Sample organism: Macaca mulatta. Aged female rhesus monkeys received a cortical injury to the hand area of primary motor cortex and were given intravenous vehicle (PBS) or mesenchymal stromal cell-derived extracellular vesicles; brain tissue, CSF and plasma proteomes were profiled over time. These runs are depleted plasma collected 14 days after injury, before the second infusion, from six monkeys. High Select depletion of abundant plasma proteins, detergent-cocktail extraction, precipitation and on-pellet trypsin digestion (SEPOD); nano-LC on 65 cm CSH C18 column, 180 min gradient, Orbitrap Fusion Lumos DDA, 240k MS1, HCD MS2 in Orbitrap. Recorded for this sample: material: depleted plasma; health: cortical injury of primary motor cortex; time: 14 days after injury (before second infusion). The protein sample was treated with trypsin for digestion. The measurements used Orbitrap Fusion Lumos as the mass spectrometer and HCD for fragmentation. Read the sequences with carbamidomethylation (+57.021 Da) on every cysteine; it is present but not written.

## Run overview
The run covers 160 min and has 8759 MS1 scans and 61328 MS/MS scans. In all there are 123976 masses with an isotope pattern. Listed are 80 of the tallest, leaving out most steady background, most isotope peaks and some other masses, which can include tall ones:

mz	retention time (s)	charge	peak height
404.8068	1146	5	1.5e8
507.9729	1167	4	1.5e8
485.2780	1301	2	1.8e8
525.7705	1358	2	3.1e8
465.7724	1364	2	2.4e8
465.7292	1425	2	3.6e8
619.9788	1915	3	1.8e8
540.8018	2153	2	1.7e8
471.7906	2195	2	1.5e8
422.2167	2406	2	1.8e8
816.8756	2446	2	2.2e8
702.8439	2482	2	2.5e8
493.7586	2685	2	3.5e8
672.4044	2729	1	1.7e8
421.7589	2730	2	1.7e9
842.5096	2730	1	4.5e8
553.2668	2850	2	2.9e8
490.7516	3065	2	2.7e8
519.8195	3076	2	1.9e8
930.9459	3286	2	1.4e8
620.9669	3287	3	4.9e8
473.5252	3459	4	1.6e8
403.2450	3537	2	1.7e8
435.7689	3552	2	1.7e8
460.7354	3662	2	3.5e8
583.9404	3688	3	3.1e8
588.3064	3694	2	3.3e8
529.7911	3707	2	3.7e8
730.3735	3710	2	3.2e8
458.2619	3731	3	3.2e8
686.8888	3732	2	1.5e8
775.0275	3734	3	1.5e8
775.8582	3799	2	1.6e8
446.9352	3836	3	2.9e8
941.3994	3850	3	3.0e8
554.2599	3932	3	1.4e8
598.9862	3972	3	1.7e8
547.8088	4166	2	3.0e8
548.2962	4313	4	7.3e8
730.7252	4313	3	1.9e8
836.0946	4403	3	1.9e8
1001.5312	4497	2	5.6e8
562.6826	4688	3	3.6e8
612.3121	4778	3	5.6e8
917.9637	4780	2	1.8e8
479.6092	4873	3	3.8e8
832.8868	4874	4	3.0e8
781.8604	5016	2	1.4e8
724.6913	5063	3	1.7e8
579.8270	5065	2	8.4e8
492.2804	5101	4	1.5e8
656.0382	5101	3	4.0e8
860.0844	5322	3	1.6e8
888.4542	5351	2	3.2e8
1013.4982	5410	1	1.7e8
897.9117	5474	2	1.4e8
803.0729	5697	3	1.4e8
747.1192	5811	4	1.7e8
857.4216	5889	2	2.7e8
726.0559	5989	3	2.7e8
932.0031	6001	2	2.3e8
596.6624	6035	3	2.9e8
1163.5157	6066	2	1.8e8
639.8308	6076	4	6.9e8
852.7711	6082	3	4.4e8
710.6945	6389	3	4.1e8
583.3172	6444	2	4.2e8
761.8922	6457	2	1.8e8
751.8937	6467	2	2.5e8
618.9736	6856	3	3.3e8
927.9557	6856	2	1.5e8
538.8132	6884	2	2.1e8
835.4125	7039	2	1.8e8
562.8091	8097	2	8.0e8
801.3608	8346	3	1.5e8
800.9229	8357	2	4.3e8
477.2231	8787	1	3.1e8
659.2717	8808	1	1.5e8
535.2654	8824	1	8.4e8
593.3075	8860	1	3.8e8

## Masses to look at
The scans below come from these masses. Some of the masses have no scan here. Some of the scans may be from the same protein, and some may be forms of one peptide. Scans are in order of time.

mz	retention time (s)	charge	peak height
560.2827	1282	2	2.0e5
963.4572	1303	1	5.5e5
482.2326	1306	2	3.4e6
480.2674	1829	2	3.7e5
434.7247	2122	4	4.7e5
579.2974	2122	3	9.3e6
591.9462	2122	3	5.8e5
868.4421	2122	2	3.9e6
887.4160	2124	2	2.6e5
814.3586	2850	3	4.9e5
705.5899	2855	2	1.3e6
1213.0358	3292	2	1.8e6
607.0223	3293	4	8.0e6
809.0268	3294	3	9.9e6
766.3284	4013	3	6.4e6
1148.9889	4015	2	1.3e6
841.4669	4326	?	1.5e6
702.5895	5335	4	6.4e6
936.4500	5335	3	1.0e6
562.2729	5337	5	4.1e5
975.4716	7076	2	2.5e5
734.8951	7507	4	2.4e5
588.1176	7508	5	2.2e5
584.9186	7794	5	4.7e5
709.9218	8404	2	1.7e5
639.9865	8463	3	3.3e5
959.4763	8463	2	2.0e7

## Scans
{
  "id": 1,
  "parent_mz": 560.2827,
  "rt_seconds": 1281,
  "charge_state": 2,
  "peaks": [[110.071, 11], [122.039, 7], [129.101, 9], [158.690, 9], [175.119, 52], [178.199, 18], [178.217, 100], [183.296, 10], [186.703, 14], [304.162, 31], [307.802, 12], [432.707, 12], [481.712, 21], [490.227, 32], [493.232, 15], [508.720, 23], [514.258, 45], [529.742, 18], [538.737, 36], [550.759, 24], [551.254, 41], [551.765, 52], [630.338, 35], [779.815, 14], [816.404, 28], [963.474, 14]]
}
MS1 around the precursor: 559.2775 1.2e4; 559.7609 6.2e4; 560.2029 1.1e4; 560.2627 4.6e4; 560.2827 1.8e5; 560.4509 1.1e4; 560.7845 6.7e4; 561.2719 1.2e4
Peptide call: RMKVDGEER, 0.99
Protein: Inter-alpha-trypsin inhibitor heavy chain H1 (ITIH1, F7GAT9)
Labelled peaks: y1 (175.119); y2 (304.162); y4 (490.227); parent-NH3(2+) (551.765); b5 (630.338); b7 (816.404)

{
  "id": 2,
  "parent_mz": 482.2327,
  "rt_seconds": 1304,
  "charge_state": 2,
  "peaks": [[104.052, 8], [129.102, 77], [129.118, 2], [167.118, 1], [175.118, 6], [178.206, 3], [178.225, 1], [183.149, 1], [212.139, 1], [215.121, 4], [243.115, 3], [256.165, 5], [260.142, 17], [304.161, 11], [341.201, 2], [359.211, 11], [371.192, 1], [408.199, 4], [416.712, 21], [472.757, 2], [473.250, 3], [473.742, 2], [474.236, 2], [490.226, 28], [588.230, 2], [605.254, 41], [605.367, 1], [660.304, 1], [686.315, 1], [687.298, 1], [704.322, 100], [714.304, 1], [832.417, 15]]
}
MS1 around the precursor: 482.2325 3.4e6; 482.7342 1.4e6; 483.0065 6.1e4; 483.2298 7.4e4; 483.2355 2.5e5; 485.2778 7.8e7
Against scan 1, this peptide measures about 156.10 Da lighter. Recurring here: scan 1's y1, y2 and y4. Moved by the same mass: scan 1's b5 to 474.236 (b4 here), b7 to 660.304 (b6 here).
Peptide call: MKVDGEER, 0.99
Protein: Inter-alpha-trypsin inhibitor heavy chain H1 (ITIH1, F7GAT9)
Labelled peaks: imm(M) (104.052); y1 (175.118); b2-NH3 (243.115); b2 (260.142); y2 (304.161); b3-H2O (341.201); b3 (359.211); y7-NH3(2+) (408.199); y7(2+) (416.712); b4 (474.236); y4 (490.226); y5-NH3 (588.230); y5 (605.254); b6 (660.304); y6-H2O (686.315); y6-NH3 (687.298); y6 (704.322); y7 (832.417)

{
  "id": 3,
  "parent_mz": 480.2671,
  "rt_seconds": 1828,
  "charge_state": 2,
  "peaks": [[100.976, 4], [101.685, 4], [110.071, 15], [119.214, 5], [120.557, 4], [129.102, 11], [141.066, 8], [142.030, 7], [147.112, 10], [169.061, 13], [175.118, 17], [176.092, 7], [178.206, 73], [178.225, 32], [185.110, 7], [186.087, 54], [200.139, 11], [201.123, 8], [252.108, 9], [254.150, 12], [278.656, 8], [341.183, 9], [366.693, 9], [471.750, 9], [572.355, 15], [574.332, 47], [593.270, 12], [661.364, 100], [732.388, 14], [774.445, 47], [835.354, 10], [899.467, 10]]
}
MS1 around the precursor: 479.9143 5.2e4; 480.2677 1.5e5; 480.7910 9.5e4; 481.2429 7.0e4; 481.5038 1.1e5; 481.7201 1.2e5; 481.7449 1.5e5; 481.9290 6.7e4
Peptide call: ANLSSQALR, 0.99
Protein: Inter-alpha-trypsin inhibitor heavy chain H1 (ITIH1, F7GAT9)
Labelled peaks: b2-NH3 (169.061); y1 (175.118); b2 (186.087); internal LS (201.123); parent-NH3(2+) (471.750); y5 (574.332); y6 (661.364); y7 (774.445)

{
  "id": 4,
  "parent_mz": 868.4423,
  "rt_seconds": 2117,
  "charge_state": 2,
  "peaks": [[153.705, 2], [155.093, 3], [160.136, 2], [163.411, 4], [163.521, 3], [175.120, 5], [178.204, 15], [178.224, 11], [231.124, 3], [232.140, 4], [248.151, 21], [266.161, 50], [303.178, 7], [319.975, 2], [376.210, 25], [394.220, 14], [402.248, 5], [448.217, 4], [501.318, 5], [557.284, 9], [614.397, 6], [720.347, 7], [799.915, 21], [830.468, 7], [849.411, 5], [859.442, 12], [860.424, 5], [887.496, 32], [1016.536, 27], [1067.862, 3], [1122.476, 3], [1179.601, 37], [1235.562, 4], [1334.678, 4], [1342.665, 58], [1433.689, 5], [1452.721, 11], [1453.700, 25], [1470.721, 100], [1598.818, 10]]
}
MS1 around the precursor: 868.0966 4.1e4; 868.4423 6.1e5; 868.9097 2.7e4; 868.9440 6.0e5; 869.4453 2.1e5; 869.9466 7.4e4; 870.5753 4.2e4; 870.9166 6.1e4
Peptide call: HKQYYEGSEIVVAGR, 0.99
Protein: Inter-alpha-trypsin inhibitor heavy chain H1 (ITIH1, F7GAT9)
Labelled peaks: y1 (175.120); y2 (232.140); b2-H2O (248.151); b2 (266.161); y3 (303.178); b3-H2O (376.210); b3 (394.220); y4 (402.248); y5 (501.318); b4 (557.284); y6 (614.397); b5 (720.347); y14(2+) (799.915); y8 (830.468); parent-H2O(2+) (859.442); y9 (887.496); y10 (1016.536); b9 (1122.476); y11 (1179.601); b10 (1235.562); y12 (1342.665); y13-H2O (1452.721); y13-NH3 (1453.700); y13 (1470.721); y14 (1598.818)

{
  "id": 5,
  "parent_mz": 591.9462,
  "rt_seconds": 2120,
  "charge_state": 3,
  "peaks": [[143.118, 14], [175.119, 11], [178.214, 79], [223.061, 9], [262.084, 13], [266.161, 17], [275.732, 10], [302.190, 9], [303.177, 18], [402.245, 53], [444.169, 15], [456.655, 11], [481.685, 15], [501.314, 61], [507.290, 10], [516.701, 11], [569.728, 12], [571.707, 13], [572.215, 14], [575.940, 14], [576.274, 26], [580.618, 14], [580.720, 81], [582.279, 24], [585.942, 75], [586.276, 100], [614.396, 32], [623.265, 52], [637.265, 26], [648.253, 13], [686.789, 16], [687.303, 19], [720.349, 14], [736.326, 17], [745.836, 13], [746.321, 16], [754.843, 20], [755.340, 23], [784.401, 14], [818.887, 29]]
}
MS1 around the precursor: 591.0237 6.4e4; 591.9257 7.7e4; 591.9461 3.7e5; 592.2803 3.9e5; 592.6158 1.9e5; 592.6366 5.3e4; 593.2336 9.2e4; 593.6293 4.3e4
Relative to scan 4, this peptide measures about 37.95 Da heavier. The peaks in common include scan 4's b2, b5, y1, y3, y4, y5 and y6. Shifted by that mass, divided by the ion's charge: scan 4's y14(2+) to 818.887.
Peptide call: HKQYYEGSEIVVAGR with a calcium ion in place of two protons (+37.947 Da); the site is not settled, 0.90
Protein: Inter-alpha-trypsin inhibitor heavy chain H1 (ITIH1, F7GAT9)
Labelled peaks: y1 (175.119); b2 (266.161); y3 (303.177); y4 (402.245); b6(2+) (444.169); y5 (501.314); b9-H2O(2+) (571.707); b9-NH3(2+) (572.215); b9(2+) (580.720); parent-H2O(3+) (585.942); parent-NH3(3+) (586.276); y6 (614.396); b10(2+) (637.265); b11(2+) (686.789); b5 (720.349); b12(2+) (736.326); y13-H2O(2+) (745.836); y13-NH3(2+) (746.321); y13(2+) (754.843); y13(2+) iso1 (755.340); y14(2+) (818.887)

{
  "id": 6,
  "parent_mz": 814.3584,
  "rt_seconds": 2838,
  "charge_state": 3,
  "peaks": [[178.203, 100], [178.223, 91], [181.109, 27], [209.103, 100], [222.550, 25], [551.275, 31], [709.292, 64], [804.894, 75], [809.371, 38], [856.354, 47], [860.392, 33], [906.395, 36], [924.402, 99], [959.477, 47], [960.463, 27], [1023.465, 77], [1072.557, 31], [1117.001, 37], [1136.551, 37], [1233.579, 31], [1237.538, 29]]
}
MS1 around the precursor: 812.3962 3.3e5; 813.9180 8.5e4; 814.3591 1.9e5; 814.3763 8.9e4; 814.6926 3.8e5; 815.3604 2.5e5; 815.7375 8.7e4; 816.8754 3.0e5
Peptide call: AHGEGQEFSTTCLVDEEEM(ox)KK, 0.90
Protein: Inter-alpha-trypsin inhibitor heavy chain H1 (ITIH1, F7GAT9)
Labelled peaks: a2 (181.109); b2 (209.103); b7 (709.292); y6 (809.371); b8 (856.354); y7-H2O (906.395); y7 (924.402); y8 (1023.465); y9-CH4SO (1072.557); y19(2+) (1117.001); y9 (1136.551)

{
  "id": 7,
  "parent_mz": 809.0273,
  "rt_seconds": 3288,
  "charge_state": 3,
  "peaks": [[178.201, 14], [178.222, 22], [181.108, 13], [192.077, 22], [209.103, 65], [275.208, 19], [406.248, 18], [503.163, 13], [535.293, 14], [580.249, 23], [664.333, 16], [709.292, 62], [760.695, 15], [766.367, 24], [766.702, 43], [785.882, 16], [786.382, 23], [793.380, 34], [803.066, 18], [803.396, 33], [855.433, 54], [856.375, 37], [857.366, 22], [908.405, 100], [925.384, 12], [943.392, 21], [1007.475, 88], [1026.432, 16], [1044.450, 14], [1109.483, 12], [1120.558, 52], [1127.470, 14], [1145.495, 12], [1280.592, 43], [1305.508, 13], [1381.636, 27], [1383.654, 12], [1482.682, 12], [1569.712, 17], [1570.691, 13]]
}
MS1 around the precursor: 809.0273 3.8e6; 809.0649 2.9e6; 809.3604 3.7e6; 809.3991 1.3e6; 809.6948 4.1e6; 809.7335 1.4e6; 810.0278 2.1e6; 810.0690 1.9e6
Against scan 6, the neutral mass is about 15.99 Da lighter. Recurring here: scan 6's b2 and b7. Shifted by that mass: scan 6's y6 to 793.380, y7 to 908.405, y8 to 1007.475, y9 to 1120.558.
Peptide call: AHGEGQEFSTTCLVDEEEMKK, 0.99
Protein: Inter-alpha-trypsin inhibitor heavy chain H1 (ITIH1, F7GAT9)
Labelled peaks: a2 (181.108); b2 (209.103); y2 (275.208); y3 (406.248); internal DEEE (503.163); y4 (535.293); b6 (580.249); y5 (664.333); b7 (709.292); y6 (793.380); y7 (908.405); b9-H2O (925.384); b9 (943.392); y8 (1007.475); b10-H2O (1026.432); b10 (1044.450); y9 (1120.558); b11-H2O (1127.470); b11 (1145.495); y10 (1280.592); b12 (1305.508); y11 (1381.636); y12 (1482.682); y13 (1569.712)

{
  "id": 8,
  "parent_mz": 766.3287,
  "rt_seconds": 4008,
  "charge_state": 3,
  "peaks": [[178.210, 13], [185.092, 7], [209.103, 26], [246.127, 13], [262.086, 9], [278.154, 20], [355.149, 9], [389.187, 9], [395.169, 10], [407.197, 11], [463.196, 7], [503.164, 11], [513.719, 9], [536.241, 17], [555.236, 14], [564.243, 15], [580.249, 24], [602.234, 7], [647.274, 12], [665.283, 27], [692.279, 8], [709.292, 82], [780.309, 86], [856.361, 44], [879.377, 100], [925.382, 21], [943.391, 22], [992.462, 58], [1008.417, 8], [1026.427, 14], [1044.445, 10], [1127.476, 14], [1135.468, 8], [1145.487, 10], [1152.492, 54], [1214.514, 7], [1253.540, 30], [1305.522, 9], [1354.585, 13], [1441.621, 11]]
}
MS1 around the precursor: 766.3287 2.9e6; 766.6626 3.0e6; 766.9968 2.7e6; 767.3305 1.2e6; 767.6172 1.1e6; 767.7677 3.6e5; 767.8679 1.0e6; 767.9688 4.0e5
Relative to scan 7, this peptide measures about 128.10 Da lighter. Recurring here: that scan's b2, b6, b7, b9, b10, b11 and b12. Moved by the same mass: that scan's y3 to 278.154 (y2 here), y4 to 407.197 (y3 here), y5 to 536.241 (y4 here), y6 to 665.283 (y5 here), y7 to 780.309 (y6 here).
Peptide call: AHGEGQEFSTTCLVDEEEMK, 0.99
Protein: Inter-alpha-trypsin inhibitor heavy chain H1 (ITIH1, F7GAT9)
Labelled peaks: b2 (209.103); internal TC (262.086); y2 (278.154); b7(2+) (355.149); y3-H2O (389.187); b4 (395.169); y3 (407.197); b9-H2O(2+) (463.196); internal DEEE (503.164); b10-H2O(2+) (513.719); y4 (536.241); b11-H2O(2+) (564.243); b6 (580.249); y5-H2O (647.274); y5 (665.283); b7 (709.292); y6 (780.309); b8 (856.361); y7 (879.377); b9-H2O (925.382); b9 (943.391); y8 (992.462); b10-H2O (1026.427); b10 (1044.445); b11-H2O (1127.476); y9-NH3 (1135.468); b11 (1145.487); y9 (1152.492); y10 (1253.540); b12 (1305.522); y11 (1354.585); y12 (1441.621)

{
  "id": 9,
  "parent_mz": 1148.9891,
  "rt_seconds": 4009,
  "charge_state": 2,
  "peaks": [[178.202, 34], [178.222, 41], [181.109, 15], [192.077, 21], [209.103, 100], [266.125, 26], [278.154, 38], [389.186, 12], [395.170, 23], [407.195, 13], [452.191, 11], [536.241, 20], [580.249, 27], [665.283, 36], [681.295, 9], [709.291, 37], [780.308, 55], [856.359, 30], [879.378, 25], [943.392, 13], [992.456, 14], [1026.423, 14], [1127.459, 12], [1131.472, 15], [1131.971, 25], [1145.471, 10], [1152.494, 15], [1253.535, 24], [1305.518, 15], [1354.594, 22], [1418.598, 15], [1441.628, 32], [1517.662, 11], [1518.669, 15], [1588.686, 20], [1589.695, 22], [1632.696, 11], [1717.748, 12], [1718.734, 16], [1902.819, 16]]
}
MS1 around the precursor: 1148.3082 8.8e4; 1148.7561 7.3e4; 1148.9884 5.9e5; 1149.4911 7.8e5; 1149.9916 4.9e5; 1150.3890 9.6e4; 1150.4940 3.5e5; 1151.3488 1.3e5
The same neutral mass as scan 8, at another charge and at about the same time. Shared peaks include that scan's y5, y6, y7, y8, y9, y10, y11 and y12.
Peptide call: AHGEGQEFSTTCLVDEEEMK, 0.99
Protein: Inter-alpha-trypsin inhibitor heavy chain H1 (ITIH1, F7GAT9)
Labelled peaks: a2 (181.109); b2 (209.103); b3 (266.125); y2 (278.154); y3-H2O (389.186); b4 (395.170); y3 (407.195); b5 (452.191); y4 (536.241); b6 (580.249); y5 (665.283); a7 (681.295); b7 (709.291); y6 (780.308); b8 (856.359); y7 (879.378); b9 (943.392); y8 (992.456); b10-H2O (1026.423); y9 (1152.494); y10 (1253.535); b12 (1305.518); y11 (1354.594); b13 (1418.598); y12 (1441.628); b14 (1517.662); b14 iso1 (1518.669); y13 (1588.686); y13 iso1 (1589.695); b15 (1632.696); y14 (1717.748); y16 (1902.819)

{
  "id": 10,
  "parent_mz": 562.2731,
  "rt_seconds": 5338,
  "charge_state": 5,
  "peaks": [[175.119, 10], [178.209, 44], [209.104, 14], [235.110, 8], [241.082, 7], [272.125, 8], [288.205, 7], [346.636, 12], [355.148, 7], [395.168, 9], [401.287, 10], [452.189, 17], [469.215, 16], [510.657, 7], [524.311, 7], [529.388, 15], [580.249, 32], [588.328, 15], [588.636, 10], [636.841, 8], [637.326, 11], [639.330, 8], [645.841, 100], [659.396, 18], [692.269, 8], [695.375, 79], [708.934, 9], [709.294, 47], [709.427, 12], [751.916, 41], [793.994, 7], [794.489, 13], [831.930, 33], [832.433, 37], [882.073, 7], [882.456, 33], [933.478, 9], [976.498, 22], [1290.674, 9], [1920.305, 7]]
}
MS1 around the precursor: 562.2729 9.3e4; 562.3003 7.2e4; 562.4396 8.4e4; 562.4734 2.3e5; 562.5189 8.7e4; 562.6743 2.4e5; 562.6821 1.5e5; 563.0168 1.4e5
Against scan 7, this peptide measures about 382.27 Da heavier. The peaks in common include that scan's b2, b6 and b7. Moved by the same mass: that scan's y7 to 1290.674 (y10 here).
Peptide call: AHGEGQEFSTTCLVDEEEMKKLLR, 0.99
Protein: Inter-alpha-trypsin inhibitor heavy chain H1 (ITIH1, F7GAT9)
Labelled peaks: y1 (175.119); b2 (209.104); internal FS (235.110); y2 (288.205); b7-NH3(2+) (346.636); b7(2+) (355.148); b4 (395.168); y3 (401.287); b5 (452.189); y4 (529.388); b6 (580.249); y9(2+) (588.328); y14(3+) (588.636); y10-H2O(2+) (636.841); y10-NH3(2+) (637.326); y10(2+) (645.841); b7-NH3 (692.269); y11(2+) (695.375); b7 (709.294); y12(2+) (751.916); y13(2+) (831.930); y13(2+) iso1 (832.433); y14(2+) (882.456); y16(2+) (976.498); y10 (1290.674)

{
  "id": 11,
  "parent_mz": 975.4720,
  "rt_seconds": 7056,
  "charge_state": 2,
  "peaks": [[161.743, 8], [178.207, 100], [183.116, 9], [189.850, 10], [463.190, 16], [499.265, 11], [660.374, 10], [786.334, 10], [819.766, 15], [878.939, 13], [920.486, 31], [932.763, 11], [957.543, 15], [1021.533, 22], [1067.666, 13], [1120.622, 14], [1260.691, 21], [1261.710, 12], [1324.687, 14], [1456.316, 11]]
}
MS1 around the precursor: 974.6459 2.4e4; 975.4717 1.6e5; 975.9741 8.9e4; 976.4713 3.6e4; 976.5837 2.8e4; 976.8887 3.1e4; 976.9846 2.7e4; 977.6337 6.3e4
Peptide call: M(ox)SLDYGFVTPLTSM(ox)SIR, 0.90
Protein: Inter-alpha-trypsin inhibitor heavy chain H1 (ITIH1, F7GAT9)
Labelled peaks: b4 (463.190); y8 (920.486); y9 (1021.533); y10 (1120.622); y12-CH4SO (1260.691); y12 (1324.687)

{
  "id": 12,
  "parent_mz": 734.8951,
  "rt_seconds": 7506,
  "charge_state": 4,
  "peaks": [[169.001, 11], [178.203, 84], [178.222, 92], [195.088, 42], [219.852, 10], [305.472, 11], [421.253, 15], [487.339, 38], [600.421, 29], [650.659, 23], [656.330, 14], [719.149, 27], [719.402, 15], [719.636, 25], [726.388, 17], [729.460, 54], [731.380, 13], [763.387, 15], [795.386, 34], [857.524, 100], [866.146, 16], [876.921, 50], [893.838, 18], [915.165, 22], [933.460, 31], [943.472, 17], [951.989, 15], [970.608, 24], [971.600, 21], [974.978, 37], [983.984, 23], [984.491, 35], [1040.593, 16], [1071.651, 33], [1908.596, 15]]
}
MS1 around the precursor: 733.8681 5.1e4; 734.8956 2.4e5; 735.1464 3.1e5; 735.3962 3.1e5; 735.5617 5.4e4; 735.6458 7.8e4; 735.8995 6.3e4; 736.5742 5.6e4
Peptide call: GHM(ox)LENHVERLWAYLTIQELLAKR, 0.90
Protein: Inter-alpha-trypsin inhibitor heavy chain H1 (ITIH1, F7GAT9)
Labelled peaks: b2 (195.088); y4 (487.339); y5 (600.421); b16(3+) (656.330); y6 (729.460); b13(2+) (795.386); y7 (857.524); b14(2+) (876.921); b15(2+) (933.460); y8 (970.608); b16-H2O(2+) (974.978); b16(2+) (983.984); b16(2+) iso1 (984.491); y9 (1071.651)

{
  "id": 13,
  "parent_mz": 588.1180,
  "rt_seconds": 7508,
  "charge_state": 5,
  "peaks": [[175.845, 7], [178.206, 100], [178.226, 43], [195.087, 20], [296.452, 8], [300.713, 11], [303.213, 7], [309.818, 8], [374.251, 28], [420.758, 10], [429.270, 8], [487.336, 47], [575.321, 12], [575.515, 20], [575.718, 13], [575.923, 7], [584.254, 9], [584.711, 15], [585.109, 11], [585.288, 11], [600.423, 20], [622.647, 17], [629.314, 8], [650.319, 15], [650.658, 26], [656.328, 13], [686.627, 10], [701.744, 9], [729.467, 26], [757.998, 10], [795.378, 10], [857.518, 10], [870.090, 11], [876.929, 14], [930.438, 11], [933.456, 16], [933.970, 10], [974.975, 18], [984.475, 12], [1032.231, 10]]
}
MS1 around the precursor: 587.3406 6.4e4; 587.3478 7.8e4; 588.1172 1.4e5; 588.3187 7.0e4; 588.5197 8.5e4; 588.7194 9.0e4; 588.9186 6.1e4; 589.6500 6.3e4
Same neutral mass as scan 12, in a different charge state and at about the same time. Recurring here: scan 12's b13(2+), b14(2+), b15(2+), b16(3+), y4, y5, y6 and y7.
Peptide call: GHM(ox)LENHVERLWAYLTIQELLAKR, 0.99
Protein: Inter-alpha-trypsin inhibitor heavy chain H1 (ITIH1, F7GAT9)
Labelled peaks: b2 (195.087); y5(2+) (300.713); y2 (303.213); y3 (374.251); y7-NH3(2+) (420.758); y7(2+) (429.270); y4 (487.336); parent-CH4SO(5+) (575.321); b5 (584.254); parent-NH3(5+) (584.711); y5 (600.423); b15(3+) (622.647); b16(3+) (656.328); y6 (729.467); b13(2+) (795.378); y7 (857.518); b14(2+) (876.929); b15(2+) (933.456); b16-H2O(2+) (974.975)

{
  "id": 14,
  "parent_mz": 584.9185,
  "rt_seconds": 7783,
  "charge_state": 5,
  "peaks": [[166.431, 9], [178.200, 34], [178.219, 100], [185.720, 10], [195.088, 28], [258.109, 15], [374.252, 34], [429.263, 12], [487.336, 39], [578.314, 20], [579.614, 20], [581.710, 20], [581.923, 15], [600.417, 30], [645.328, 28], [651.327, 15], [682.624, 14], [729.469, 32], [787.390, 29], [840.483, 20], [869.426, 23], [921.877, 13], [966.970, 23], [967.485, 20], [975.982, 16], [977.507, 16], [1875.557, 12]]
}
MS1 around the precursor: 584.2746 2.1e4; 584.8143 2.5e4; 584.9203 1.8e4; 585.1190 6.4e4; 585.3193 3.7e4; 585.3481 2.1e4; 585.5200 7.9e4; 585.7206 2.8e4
Against scan 12, this peptide measures about 16.00 Da lighter. The peaks in common include that scan's b2, y4, y5 and y6. Shifted by that mass, divided by the ion's charge: that scan's b13(2+) to 787.390, b16(2+) to 975.982.
Peptide call: GHMLENHVERLWAYLTIQELLAKR, 0.90
Protein: Inter-alpha-trypsin inhibitor heavy chain H1 (ITIH1, F7GAT9)
Labelled peaks: b2 (195.088); internal QE (258.109); y3 (374.252); y7(2+) (429.263); y4 (487.336); b14(3+) (579.614); y5 (600.417); y6 (729.469); b13(2+) (787.390); y7-NH3 (840.483); b16-H2O(2+) (966.970); b16-NH3(2+) (967.485); b16(2+) (975.982)

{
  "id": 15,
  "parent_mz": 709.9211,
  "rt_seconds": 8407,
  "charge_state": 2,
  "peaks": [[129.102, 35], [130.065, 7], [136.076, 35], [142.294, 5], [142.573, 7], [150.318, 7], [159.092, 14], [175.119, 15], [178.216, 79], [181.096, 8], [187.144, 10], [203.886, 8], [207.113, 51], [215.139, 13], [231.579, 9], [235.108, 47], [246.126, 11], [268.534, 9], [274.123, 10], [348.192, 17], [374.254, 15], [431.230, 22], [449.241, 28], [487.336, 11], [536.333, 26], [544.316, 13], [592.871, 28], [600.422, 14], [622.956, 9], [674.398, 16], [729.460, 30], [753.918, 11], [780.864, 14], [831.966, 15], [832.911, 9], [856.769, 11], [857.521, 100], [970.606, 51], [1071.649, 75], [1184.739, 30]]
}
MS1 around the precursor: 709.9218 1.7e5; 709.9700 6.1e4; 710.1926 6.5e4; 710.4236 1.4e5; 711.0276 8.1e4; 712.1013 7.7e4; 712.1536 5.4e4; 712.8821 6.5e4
Relative to scan 14, the neutral mass is about 1501.73 Da lighter. Recurring here: that scan's y3, y4, y5 and y6.
Peptide call: AYLTIQELLAKR, 0.99
Protein: Inter-alpha-trypsin inhibitor heavy chain H1 (ITIH1, F7GAT9)
Labelled peaks: imm(Y) (136.076); y1 (175.119); internal LT-CO (187.144); a2 (207.113); internal LT (215.139); b2 (235.108); b3 (348.192); y3 (374.254); b4-H2O (431.230); b4 (449.241); y4 (487.336); y9(2+) (536.333); b5-H2O (544.316); y10(2+) (592.871); y5 (600.422); y11(2+) (674.398); y6 (729.460); y7 (857.521); y8 (970.606); y9 (1071.649); y10 (1184.739)

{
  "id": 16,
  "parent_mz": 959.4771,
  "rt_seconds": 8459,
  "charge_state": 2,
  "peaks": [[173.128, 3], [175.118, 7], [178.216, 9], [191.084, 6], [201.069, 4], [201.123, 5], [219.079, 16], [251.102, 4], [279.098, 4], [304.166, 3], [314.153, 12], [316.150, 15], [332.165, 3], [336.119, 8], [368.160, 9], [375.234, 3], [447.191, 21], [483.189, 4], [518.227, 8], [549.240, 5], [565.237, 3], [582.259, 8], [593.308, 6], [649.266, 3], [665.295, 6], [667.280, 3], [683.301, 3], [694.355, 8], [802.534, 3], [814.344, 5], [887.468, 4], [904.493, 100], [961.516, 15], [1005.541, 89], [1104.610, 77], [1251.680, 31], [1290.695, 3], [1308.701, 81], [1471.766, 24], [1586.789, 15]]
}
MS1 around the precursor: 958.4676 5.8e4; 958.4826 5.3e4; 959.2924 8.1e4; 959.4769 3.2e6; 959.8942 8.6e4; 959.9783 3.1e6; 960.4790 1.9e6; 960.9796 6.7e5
Peptide call: MSLDYGFVTPLTSMSIR, 0.99
Protein: Inter-alpha-trypsin inhibitor heavy chain H1 (ITIH1, F7GAT9)
Labelled peaks: internal SL-CO (173.128); y1 (175.118); a2 (191.084); b2-H2O (201.069); internal SL (201.123); b2 (219.079); internal DY-CO (251.102); internal DY (279.098); a3 (304.166); b3-H2O (314.153); internal SLD (316.150); b3 (332.165); internal DYG (336.119); internal YGF (368.160); y3 (375.234); b4 (447.191); internal DYGF (483.189); y5 (593.308); b6-H2O (649.266); b6 (667.280); y6 (694.355); b7 (814.344); y8-NH3 (887.468); y8 (904.493); y9 (1005.541); y10 (1104.610); y11 (1251.680); y12-H2O (1290.695); y12 (1308.701); y13 (1471.766); y14 (1586.789)

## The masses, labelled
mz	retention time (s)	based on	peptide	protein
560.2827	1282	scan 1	RMKVDGEER	ITIH1
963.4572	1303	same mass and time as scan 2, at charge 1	MKVDGEER	ITIH1
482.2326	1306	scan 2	MKVDGEER	ITIH1
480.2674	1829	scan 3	ANLSSQALR	ITIH1
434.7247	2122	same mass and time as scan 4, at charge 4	HKQYYEGSEIVVAGR	ITIH1
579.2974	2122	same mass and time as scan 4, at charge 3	HKQYYEGSEIVVAGR	ITIH1
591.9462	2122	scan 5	HKQYYEGSEIVVAGR with a calcium ion in place of two protons (+37.947 Da); the site is not settled	ITIH1
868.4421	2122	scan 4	HKQYYEGSEIVVAGR	ITIH1
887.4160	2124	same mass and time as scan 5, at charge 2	HKQYYEGSEIVVAGR with a calcium ion in place of two protons (+37.947 Da) (unlocalised)	ITIH1
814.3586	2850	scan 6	AHGEGQEFSTTCLVDEEEM(ox)KK	ITIH1
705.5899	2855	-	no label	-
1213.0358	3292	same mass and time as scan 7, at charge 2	AHGEGQEFSTTCLVDEEEMKK	ITIH1
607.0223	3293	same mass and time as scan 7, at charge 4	AHGEGQEFSTTCLVDEEEMKK	ITIH1
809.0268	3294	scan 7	AHGEGQEFSTTCLVDEEEMKK	ITIH1
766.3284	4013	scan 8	AHGEGQEFSTTCLVDEEEMK	ITIH1
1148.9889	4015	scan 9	AHGEGQEFSTTCLVDEEEMK	ITIH1
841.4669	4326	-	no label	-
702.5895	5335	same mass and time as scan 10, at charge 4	AHGEGQEFSTTCLVDEEEMKKLLR	ITIH1
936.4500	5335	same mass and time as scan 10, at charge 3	AHGEGQEFSTTCLVDEEEMKKLLR	ITIH1
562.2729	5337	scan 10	AHGEGQEFSTTCLVDEEEMKKLLR	ITIH1
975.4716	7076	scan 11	M(ox)SLDYGFVTPLTSM(ox)SIR	ITIH1
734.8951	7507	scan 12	GHM(ox)LENHVERLWAYLTIQELLAKR	ITIH1
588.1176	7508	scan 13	GHM(ox)LENHVERLWAYLTIQELLAKR	ITIH1
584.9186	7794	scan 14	GHMLENHVERLWAYLTIQELLAKR	ITIH1
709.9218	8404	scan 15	AYLTIQELLAKR	ITIH1
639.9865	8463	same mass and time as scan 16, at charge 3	MSLDYGFVTPLTSMSIR	ITIH1
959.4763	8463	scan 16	MSLDYGFVTPLTSMSIR	ITIH1

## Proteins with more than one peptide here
- Scans 1, 2, 3, 4, 5, 6, 7, 8, 9, 10, 11, 12, 13, 14, 15 and 16: 10 peptides of Inter-alpha-trypsin inhibitor heavy chain H1 (ITIH1, F7GAT9). These scans cover residues 500-514, 529-552 and 555-612 of its 911 residues.